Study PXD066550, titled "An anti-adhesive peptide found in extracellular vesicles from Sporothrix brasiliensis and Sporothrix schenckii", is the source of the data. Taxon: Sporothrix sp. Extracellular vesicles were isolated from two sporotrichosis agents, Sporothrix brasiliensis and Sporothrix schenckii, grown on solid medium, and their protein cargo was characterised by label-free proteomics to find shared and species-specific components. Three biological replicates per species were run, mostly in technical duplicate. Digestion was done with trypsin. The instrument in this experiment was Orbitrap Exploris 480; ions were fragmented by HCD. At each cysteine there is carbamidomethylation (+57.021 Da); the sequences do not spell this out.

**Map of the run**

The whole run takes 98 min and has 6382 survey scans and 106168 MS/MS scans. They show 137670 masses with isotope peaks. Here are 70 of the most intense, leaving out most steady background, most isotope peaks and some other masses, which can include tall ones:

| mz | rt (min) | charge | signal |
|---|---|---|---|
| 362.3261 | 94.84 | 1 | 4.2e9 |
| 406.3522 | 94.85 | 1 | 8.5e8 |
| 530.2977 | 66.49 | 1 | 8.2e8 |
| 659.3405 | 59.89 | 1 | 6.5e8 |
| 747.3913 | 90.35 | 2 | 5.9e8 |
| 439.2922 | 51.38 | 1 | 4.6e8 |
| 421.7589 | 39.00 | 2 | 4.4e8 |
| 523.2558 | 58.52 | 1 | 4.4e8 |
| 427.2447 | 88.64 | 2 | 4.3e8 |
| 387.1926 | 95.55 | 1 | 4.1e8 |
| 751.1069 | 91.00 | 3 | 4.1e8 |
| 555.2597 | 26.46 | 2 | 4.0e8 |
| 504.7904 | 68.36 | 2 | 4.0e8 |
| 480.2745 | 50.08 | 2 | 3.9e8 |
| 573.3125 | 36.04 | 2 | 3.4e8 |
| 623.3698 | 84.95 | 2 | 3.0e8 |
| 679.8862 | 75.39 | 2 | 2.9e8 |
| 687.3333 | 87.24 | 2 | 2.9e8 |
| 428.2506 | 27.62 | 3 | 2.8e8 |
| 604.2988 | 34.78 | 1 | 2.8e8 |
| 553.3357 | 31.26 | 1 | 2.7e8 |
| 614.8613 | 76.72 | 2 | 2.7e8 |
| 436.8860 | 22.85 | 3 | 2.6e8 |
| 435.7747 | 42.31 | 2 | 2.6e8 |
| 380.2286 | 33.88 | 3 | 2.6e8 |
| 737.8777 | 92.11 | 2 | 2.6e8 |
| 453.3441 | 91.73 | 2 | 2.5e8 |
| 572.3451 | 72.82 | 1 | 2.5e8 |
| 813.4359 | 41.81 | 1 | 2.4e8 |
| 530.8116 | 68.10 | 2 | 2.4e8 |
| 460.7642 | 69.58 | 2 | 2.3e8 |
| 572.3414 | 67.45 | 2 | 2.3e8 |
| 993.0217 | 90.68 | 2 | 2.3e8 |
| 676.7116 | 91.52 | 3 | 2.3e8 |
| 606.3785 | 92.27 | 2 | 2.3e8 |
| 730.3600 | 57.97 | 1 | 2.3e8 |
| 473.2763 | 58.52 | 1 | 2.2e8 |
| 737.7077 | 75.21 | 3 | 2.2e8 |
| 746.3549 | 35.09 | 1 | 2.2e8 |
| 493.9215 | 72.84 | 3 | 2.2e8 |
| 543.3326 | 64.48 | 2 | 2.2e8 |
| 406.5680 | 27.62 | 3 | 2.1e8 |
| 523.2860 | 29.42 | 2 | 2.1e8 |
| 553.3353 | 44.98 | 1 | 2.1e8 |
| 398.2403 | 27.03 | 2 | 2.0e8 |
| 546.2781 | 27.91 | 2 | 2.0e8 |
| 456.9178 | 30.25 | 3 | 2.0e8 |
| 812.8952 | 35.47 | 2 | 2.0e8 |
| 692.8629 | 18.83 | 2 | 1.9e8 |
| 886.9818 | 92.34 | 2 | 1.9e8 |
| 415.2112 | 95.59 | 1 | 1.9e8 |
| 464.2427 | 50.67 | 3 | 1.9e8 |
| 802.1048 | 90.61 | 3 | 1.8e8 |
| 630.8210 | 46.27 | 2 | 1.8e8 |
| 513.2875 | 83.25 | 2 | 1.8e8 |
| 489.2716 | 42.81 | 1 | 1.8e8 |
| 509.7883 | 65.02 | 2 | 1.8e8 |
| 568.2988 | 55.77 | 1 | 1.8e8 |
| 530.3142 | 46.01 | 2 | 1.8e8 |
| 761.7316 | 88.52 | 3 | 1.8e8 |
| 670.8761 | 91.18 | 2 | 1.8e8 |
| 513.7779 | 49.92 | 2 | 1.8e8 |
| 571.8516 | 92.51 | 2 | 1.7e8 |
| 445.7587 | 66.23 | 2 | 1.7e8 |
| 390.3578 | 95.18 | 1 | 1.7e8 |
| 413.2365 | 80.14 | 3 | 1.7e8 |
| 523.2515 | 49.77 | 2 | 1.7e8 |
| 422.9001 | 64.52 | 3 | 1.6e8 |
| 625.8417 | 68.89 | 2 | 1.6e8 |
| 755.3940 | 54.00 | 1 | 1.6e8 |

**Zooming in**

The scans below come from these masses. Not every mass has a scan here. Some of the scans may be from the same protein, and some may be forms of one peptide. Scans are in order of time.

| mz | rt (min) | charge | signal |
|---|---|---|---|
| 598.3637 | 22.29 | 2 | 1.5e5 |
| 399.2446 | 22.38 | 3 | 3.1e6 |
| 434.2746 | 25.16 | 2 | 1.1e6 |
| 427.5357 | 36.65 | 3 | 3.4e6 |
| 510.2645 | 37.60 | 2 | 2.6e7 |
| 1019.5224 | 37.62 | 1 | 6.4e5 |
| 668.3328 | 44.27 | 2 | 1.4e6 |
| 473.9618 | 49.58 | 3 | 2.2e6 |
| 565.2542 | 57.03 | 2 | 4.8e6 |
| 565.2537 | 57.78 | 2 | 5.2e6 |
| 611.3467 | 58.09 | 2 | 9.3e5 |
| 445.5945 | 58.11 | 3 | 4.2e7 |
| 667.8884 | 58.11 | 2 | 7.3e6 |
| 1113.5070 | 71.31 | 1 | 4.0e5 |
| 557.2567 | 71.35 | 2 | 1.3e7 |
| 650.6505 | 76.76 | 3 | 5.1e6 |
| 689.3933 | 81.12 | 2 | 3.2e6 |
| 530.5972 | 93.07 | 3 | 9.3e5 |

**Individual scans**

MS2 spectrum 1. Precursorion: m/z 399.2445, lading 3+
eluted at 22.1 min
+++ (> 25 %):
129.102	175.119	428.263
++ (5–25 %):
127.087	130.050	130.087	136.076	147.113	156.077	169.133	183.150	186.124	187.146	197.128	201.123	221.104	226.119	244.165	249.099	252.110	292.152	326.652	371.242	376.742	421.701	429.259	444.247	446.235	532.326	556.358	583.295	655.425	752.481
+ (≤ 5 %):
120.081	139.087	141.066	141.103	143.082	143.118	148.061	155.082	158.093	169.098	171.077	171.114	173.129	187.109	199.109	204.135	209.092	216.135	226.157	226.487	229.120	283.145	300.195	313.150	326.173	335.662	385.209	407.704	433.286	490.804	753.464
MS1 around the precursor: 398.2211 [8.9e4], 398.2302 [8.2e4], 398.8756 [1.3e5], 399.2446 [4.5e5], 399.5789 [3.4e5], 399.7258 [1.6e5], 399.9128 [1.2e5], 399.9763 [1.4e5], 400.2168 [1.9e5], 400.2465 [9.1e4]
Putative peptide: SKDLPVKGPVR, probability 99%
From: 40S ribosomal protein S20 (RPS20, A0ABP0CL10, Sporothrix eucalyptigena)
Peak assignments: {"y1 +R": 175.12, "y3 +PV": 371.24, "y3^2": 186.12, "y4 +G": 428.26, "y5 +K": 556.36, "y6 +V": 655.43, "y7 +P": 752.48, "y7^2": 376.74, "y8^2 +L": 433.29, "y9^2 +D": 490.80, "b2 +SK": 216.14, "b4 +DL": 444.25, "y1-NH3": 158.09, "b2-NH3": 199.11, "b3-H2O": 313.15, "internal DLP": 326.17}

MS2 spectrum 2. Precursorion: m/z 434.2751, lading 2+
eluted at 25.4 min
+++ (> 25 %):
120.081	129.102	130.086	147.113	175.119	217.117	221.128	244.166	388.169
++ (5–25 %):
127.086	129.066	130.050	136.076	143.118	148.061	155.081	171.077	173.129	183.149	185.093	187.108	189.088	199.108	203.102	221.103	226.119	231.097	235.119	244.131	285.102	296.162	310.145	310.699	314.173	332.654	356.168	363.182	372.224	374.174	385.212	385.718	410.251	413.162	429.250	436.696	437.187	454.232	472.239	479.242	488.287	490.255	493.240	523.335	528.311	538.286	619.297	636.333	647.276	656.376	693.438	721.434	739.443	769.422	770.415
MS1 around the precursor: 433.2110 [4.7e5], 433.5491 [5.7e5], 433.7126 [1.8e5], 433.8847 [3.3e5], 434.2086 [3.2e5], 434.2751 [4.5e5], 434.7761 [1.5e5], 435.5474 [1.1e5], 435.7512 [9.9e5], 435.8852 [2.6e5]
Putative peptide: GPVRLPTK, probability 90%
From: 40S ribosomal protein S20 (RPS20, A0ABP0CL10, Sporothrix eucalyptigena)
Peak assignments: {"y1 +K": 147.11, "b2 +GP": 155.08, "b4 +VR": 410.25, "b5 +L": 523.34, "b6^2 +P": 310.70, "b7 +T": 721.43, "y1-H2O": 129.10, "y1-NH3": 130.09, "a2": 127.09, "a7": 693.44}

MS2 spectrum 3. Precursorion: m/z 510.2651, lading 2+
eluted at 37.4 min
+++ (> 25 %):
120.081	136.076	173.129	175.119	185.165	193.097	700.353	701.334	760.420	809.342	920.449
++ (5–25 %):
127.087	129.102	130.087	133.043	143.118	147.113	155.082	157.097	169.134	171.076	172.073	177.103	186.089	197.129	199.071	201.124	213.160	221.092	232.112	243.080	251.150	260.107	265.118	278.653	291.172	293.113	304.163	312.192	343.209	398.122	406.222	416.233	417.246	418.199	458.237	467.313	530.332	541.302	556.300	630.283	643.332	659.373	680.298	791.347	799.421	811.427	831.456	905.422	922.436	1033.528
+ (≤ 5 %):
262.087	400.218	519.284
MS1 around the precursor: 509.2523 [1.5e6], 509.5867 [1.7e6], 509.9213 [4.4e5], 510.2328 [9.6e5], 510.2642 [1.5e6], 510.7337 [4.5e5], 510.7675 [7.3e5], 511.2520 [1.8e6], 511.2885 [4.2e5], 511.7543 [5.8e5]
Putative peptide: VCTELIER, probability 99%
From: 40S ribosomal protein S20 (RPS20, A0ABP0CL10, Sporothrix eucalyptigena)
Peak assignments: {"y1 +R": 175.12, "y2 +E": 304.16, "y3 +I": 417.25, "y4 +L": 530.33, "y5 +E": 659.37, "y6 +T": 760.42, "y7 +C": 920.45, "b2 +VC": 260.11, "y3-NH3": 400.22, "a2": 232.11, "C(cam) immonium": 133.04}

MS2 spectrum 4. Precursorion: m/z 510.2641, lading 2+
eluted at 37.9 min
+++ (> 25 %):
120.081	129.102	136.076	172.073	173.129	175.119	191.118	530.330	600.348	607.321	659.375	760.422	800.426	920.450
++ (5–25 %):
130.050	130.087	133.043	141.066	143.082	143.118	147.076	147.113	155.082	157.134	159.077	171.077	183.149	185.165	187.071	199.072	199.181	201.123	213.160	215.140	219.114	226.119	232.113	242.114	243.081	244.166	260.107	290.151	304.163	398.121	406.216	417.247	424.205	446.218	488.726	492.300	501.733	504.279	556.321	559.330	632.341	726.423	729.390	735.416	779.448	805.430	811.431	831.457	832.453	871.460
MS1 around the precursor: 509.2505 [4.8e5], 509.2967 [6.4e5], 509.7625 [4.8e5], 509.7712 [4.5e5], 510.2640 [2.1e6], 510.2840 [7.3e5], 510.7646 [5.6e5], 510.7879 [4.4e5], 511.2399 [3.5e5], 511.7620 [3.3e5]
Same precursor as scan 3. Shared peaks include scan 3's b2, y1, y2, y3, y4, y5, y6 and y7.
Putative peptide: VCTELIER, probability 99%
From: 40S ribosomal protein S20 (RPS20, A0ABP0CL10, Sporothrix eucalyptigena)
Peak assignments: {"y1 +R": 175.12, "y2 +E": 304.16, "y3 +I": 417.25, "y4 +L": 530.33, "y5 +E": 659.38, "y6 +T": 760.42, "y7 +C": 920.45, "b2 +VC": 260.11, "a2": 232.11, "C(cam) immonium": 133.04}

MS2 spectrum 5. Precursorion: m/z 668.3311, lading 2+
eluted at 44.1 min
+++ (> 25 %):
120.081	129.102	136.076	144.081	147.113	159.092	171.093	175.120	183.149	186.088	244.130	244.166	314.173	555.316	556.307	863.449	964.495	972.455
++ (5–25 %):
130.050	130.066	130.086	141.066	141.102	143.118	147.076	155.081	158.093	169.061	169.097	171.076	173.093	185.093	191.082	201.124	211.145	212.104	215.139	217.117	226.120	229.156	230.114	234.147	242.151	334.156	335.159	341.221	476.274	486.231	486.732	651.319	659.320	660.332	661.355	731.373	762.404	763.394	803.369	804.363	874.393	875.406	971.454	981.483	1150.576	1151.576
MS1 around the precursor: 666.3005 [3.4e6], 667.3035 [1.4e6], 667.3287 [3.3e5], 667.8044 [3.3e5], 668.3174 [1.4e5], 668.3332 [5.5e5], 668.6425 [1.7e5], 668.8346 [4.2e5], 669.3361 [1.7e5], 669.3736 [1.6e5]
Putative peptide: ANWTTTGQELSK, probability 99%
From: choline-phosphate cytidylyltransferase (PCT1, A0ABP0C252, Sporothrix eucalyptigena)
Peak assignments: {"y1 +K": 147.11, "y2 +S": 234.15, "y4 +EL": 476.27, "y6 +GQ": 661.36, "y7 +T": 762.40, "y8 +T": 863.45, "y9 +T": 964.50, "y10 +W": 1150.58, "b2 +AN": 186.09, "y1-H2O": 129.10, "y1-NH3": 130.09, "y2-NH3": 217.12, "b2-NH3": 169.06, "a2": 158.09, "W immonium": 159.09, "y10 iso1": 1151.58}

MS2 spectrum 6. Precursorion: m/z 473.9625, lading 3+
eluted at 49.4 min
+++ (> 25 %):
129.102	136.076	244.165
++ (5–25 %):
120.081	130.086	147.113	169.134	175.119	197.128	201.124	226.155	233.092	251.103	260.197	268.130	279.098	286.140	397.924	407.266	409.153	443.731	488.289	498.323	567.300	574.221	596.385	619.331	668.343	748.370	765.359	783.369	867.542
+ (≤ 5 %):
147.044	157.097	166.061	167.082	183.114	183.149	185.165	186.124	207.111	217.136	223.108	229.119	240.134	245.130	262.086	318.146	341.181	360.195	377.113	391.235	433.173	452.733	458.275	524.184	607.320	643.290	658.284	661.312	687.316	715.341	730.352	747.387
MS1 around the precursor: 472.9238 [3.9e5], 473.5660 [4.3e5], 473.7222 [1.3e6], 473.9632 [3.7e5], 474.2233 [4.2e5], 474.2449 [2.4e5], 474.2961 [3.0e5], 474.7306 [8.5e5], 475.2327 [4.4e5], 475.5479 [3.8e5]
Putative peptide: DLPVKGPVRLPTK, probability 85%
From: 40S ribosomal protein S20 (RPS20, A0ABP0CL10, Sporothrix eucalyptigena)
Peak assignments: {"y1 +K": 147.11, "y8": 867.54, "y9^2 +K": 498.32, "y11^2 +PV": 596.39, "y11^3": 397.92, "b2 +DL": 229.12, "y1-H2O": 129.10, "y1-NH3": 130.09, "a2": 201.12}

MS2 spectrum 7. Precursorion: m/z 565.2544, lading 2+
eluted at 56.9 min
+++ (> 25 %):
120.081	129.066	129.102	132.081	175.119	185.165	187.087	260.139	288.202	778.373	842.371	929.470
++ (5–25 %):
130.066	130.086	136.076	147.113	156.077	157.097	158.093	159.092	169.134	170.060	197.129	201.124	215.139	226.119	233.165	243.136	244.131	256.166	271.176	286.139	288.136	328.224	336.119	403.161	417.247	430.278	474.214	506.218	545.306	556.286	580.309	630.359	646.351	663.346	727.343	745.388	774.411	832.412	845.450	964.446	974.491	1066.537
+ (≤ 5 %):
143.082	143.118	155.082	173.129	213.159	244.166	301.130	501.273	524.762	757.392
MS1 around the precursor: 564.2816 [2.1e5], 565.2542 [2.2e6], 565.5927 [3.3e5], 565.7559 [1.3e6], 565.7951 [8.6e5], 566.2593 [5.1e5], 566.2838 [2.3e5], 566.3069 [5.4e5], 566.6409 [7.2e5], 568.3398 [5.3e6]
Putative peptide: TWDM(ox)YELR, probability 99%
From: 40S ribosomal protein S20 (RPS20, A0ABP0CL10, Sporothrix eucalyptigena)
Peak assignments: {"y1 +R": 175.12, "y2 +L": 288.20, "y3 +E": 417.25, "y4 +Y": 580.31, "y5 +M(ox)": 727.34, "y6 +D": 842.37, "b2 +TW": 288.14, "b3 +D": 403.16, "y1-NH3": 158.09, "y2-NH3": 271.18, "y5-CH4SO": 663.35, "y6-CH4SO": 778.37, "y7-CH4SO": 964.45, "y7-NH3^2": 506.22, "a2": 260.14, "Y immonium": 136.08, "W immonium": 159.09}

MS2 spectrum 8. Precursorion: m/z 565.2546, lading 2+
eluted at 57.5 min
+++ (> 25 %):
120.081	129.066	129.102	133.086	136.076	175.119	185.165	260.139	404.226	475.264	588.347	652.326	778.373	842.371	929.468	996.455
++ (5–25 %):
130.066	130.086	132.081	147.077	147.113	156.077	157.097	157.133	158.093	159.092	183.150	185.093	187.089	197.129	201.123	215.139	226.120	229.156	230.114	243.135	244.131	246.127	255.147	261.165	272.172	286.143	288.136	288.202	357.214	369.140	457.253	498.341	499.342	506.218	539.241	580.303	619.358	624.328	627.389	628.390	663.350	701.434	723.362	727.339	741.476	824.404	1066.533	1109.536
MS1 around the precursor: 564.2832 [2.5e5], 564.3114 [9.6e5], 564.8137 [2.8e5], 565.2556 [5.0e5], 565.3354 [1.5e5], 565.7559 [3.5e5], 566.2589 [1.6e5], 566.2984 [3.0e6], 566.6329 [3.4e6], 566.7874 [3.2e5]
The same precursor as scan 7. Recurring here: that scan's b2, y1, y2, y4, y5 and y6.
Putative peptide: TWDM(ox)YELR, probability 99%
From: 40S ribosomal protein S20 (RPS20, A0ABP0CL10, Sporothrix eucalyptigena)
Peak assignments: {"y1 +R": 175.12, "y2 +L": 288.20, "y4 +YE": 580.30, "y5 +M(ox)": 727.34, "y6 +D": 842.37, "b2 +TW": 288.14, "y1-NH3": 158.09, "y6-CH4SO": 778.37, "y7-NH3^2": 506.22, "a2": 260.14, "Y immonium": 136.08, "W immonium": 159.09}

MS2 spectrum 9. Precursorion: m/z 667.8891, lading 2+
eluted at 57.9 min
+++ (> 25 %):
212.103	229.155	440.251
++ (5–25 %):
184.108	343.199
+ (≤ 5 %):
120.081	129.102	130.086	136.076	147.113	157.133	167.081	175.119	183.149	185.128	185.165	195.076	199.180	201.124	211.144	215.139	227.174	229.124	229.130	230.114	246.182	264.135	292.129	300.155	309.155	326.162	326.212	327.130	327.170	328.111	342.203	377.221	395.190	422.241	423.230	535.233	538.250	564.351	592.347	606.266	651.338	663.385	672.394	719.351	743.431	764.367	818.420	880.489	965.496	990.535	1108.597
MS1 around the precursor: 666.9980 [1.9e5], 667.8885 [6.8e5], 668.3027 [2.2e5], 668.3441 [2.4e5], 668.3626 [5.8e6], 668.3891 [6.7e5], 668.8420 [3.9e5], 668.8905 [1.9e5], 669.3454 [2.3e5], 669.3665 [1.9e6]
Putative peptide: LIDLHAPTEVVK, probability 99%
From: 40S ribosomal protein S20 (RPS20, A0ABP0CL10, Sporothrix eucalyptigena)
Peak assignments: {"y1 +K": 147.11, "y2 +V": 246.18, "y6": 672.39, "y7 +A": 743.43, "y8 +H": 880.49, "y10 +DL": 1108.60, "b2 +LI": 227.17, "b3 +D": 342.20, "b5 +LH": 592.35, "b6 +A": 663.39, "b9 +PTE": 990.54, "y1-H2O": 129.10, "y1-NH3": 130.09, "y2-NH3": 229.16, "b8-H2O^2": 422.24, "a2": 199.18, "a5": 564.35}

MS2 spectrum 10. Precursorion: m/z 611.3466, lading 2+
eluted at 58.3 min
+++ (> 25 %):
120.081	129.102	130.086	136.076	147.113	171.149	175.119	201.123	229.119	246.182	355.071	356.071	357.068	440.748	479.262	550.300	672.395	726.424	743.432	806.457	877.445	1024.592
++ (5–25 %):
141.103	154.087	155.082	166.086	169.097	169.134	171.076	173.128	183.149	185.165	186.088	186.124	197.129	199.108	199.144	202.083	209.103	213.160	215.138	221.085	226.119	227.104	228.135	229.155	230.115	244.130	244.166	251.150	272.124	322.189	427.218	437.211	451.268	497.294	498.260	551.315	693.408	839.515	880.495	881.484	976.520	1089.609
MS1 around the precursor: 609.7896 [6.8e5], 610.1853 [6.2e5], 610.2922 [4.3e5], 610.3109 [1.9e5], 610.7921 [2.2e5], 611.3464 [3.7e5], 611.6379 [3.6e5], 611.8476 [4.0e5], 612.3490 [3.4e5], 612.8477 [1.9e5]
Compared with scan 9, this peptide measures about 113.09 Da lighter. The two peak together, so the shorter may have broken off the longer in the ion source. Shared peaks include scan 9's y1, y2, y6, y7 and y8. Moved by the same mass: that scan's b3 to 229.12 (b2 here), b5 to 479.26 (b4 here), b6 to 550.30 (b5 here), b9 to 877.45 (b8 here).
Putative peptide: IDLHAPTEVVK, probability 99%
From: 40S ribosomal protein S20 (RPS20, A0ABP0CL10, Sporothrix eucalyptigena)
Peak assignments: {"y1 +K": 147.11, "y2 +V": 246.18, "y6": 672.40, "y7 +A": 743.43, "y8 +H": 880.50, "y8^2": 440.75, "y9^2 +L": 497.29, "b2 +ID": 229.12, "b4 +LH": 479.26, "b5 +A": 550.30, "b8 +PTE": 877.45, "b9 +V": 976.52, "y1-H2O": 129.10, "y1-NH3": 130.09, "y2-NH3": 229.16, "a2": 201.12, "a4": 451.27, "internal LHA": 322.19, "internal PTEV": 427.22}

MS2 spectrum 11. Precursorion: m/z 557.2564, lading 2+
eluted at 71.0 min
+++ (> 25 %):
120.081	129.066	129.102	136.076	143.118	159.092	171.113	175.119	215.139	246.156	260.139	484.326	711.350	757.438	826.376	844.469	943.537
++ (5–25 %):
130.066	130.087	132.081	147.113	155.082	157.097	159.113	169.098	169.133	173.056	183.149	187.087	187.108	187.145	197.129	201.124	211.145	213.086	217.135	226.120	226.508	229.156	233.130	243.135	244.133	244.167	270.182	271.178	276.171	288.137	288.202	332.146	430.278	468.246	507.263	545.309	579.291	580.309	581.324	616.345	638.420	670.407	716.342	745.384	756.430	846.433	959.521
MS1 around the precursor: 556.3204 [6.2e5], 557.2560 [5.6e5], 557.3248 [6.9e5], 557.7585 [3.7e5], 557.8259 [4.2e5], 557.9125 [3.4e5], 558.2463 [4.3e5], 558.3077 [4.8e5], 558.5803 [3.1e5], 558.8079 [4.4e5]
Compared with scan 7, this peptide measures about 16.00 Da lighter. The peaks in common include that scan's b2, y1, y2 and y4. Shifted by that mass: scan 7's y5 to 711.35, y6 to 826.38.
Putative peptide: TWDMYELR, probability 98%
From: 40S ribosomal protein S20 (RPS20, A0ABP0CL10, Sporothrix eucalyptigena)
Peak assignments: {"y1 +R": 175.12, "y2 +L": 288.20, "y4 +YE": 580.31, "y5 +M": 711.35, "y6 +D": 826.38, "b2 +TW": 288.14, "y2-NH3": 271.18, "a2": 260.14, "Y immonium": 136.08, "W immonium": 159.09}
Apparently also in the isolation window: AVVSSWPVLR [z=2] - b2 171.11, b3 270.18, y4 484.33, y5 670.41, y6 757.44, y7 844.47, y8 943.54

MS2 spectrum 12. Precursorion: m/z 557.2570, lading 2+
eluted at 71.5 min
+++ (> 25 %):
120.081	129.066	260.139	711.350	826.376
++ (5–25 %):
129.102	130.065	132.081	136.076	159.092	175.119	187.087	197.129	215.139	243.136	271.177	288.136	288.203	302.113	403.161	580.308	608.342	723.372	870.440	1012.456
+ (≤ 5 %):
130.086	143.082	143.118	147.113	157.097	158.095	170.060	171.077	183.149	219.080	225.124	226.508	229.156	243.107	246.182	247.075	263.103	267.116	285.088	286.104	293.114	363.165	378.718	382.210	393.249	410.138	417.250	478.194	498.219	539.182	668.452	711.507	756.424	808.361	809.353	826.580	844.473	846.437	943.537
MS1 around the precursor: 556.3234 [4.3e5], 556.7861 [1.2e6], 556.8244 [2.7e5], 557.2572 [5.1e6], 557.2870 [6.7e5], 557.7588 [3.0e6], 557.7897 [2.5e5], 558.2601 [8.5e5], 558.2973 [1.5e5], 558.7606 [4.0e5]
The same precursor as scan 11. Shared peaks include scan 11's b2, y1, y2, y4, y5 and y6.
Putative peptide: TWDMYELR, probability 99%
From: 40S ribosomal protein S20 (RPS20, A0ABP0CL10, Sporothrix eucalyptigena)
Peak assignments: {"y1 +R": 175.12, "y2 +L": 288.20, "y3 +E": 417.25, "y4 +Y": 580.31, "y5 +M": 711.35, "y6 +D": 826.38, "y7 +W": 1012.46, "b2 +TW": 288.14, "b3 +D": 403.16, "y1-NH3": 158.10, "y2-NH3": 271.18, "y6-H2O": 808.36, "y6-NH3": 809.35, "y7-NH3^2": 498.22, "a2": 260.14, "internal DM-CO": 219.08, "internal DM": 247.08, "internal YE": 293.11, "internal WD": 302.11, "internal DMY": 410.14, "internal DMYE": 539.18, "Y immonium": 136.08, "W immonium": 159.09}

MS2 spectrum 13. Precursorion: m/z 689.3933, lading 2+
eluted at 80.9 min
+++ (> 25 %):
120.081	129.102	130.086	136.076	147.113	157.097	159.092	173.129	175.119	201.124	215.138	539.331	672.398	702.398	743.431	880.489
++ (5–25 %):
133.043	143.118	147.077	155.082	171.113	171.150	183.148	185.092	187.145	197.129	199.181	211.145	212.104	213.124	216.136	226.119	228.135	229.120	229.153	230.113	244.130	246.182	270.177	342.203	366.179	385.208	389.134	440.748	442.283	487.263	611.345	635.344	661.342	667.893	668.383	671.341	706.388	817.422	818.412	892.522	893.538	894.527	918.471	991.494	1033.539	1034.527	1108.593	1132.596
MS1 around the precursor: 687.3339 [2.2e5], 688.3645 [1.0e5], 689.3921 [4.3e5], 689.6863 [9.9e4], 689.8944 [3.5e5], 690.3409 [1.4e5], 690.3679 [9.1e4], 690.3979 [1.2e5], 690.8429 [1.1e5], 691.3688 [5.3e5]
Relative to scan 9, the neutral mass is about 43.01 Da heavier. Shared peaks include scan 9's y1, y2, y6, y7, y8 and y10. Shifted by that mass: that scan's b2 to 270.18, b3 to 385.21, b5 to 635.34, b6 to 706.39, b9 to 1033.54.
Putative peptide: (carb)-LIDLHAPTEVVK, probability 90%
From: 40S ribosomal protein S20 (RPS20, A0ABP0CL10, Sporothrix eucalyptigena)
Peak assignments: {"y1 +K": 147.11, "y2 +V": 246.18, "y6": 672.40, "y7 +A": 743.43, "y8 +H": 880.49, "y8^2": 440.75, "y10 +DL": 1108.59, "y11^2 +I": 611.35, "b1 +(carb)-L": 157.10, "b2 +I": 270.18, "b3 +D": 385.21, "b5 +LH": 635.34, "b6 +A": 706.39, "b9 +PTE": 1033.54, "b10 +V": 1132.60, "y1-NH3": 130.09, "y2-NH3": 229.15, "a1": 129.10, "internal IDL": 342.20, "internal DLH": 366.18}

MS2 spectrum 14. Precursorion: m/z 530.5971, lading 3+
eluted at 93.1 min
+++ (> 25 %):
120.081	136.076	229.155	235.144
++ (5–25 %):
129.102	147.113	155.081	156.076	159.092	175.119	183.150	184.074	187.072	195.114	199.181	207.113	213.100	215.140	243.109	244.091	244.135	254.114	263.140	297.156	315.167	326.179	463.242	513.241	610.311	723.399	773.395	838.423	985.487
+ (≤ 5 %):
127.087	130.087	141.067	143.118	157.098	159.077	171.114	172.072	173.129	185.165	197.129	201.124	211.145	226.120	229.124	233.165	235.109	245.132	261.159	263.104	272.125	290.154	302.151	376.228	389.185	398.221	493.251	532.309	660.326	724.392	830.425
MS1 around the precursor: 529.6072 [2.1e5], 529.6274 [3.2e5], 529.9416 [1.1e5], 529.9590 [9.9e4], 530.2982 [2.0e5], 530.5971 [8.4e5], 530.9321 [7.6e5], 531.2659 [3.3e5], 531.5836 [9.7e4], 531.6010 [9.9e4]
Putative peptide: VYADGVFDLFHLGH, probability 99%
From: choline-phosphate cytidylyltransferase (PCT1, A0ABP0C252, Sporothrix eucalyptigena)
Peak assignments: {"y1 +H": 156.08, "y2 +G": 213.10, "y3 +L": 326.18, "y4 +H": 463.24, "y5 +F": 610.31, "y6 +L": 723.40, "y7 +D": 838.42, "y8 +F": 985.49, "y8^2": 493.25, "b2 +VY": 263.14, "b2-H2O": 245.13, "a2": 235.14, "internal GV-CO": 129.10, "internal LG-CO": 143.12, "internal GV": 157.10, "internal AD-CO": 159.08, "internal LG": 171.11, "internal AD": 187.07, "internal YA-CO": 207.11, "internal LF-CO": 233.17, "internal YA": 235.11, "internal ADG": 244.09, "internal LF": 261.16, "internal FD": 263.10, "internal DGV": 272.13, "internal LFH": 398.22, "F immonium": 120.08, "Y immonium": 136.08}

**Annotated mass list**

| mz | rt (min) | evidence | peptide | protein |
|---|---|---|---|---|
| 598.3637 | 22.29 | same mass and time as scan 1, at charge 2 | SKDLPVKGPVR | RPS20 |
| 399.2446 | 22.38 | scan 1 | SKDLPVKGPVR | RPS20 |
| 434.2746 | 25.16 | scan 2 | GPVRLPTK | RPS20 |
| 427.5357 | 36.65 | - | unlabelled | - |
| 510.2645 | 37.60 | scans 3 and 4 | VCTELIER | RPS20 |
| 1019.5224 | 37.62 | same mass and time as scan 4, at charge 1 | VCTELIER | RPS20 |
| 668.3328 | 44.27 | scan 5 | ANWTTTGQELSK | PCT1 |
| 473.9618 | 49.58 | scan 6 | DLPVKGPVRLPTK | RPS20 |
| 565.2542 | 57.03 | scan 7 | TWDM(ox)YELR | RPS20 |
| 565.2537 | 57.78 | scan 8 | TWDM(ox)YELR | RPS20 |
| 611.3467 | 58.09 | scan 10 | IDLHAPTEVVK | RPS20 |
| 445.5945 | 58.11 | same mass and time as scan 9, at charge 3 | LIDLHAPTEVVK | RPS20 |
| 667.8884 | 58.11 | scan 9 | LIDLHAPTEVVK | RPS20 |
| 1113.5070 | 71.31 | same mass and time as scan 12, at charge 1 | TWDMYELR | RPS20 |
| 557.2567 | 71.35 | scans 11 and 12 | TWDMYELR | RPS20 |
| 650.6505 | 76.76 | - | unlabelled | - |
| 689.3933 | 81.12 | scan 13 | (carb)-LIDLHAPTEVVK | RPS20 |
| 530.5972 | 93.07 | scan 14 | VYADGVFDLFHLGH | PCT1 |

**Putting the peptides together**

- Scans 1, 2, 3, 4, 6, 7, 8, 9, 10, 11, 12 and 13: 7 peptides of 40S ribosomal protein S20 (RPS20, A0ABP0CL10, Sporothrix eucalyptigena). These scans cover residues 34-41, 44-58, 75-82 and 87-98 of its 116 residues.
- Scans 5 and 14: 2 peptides of choline-phosphate cytidylyltransferase (PCT1, A0ABP0C252, Sporothrix eucalyptigena). These scans cover residues 127-140 and 303-314 of its 472 residues.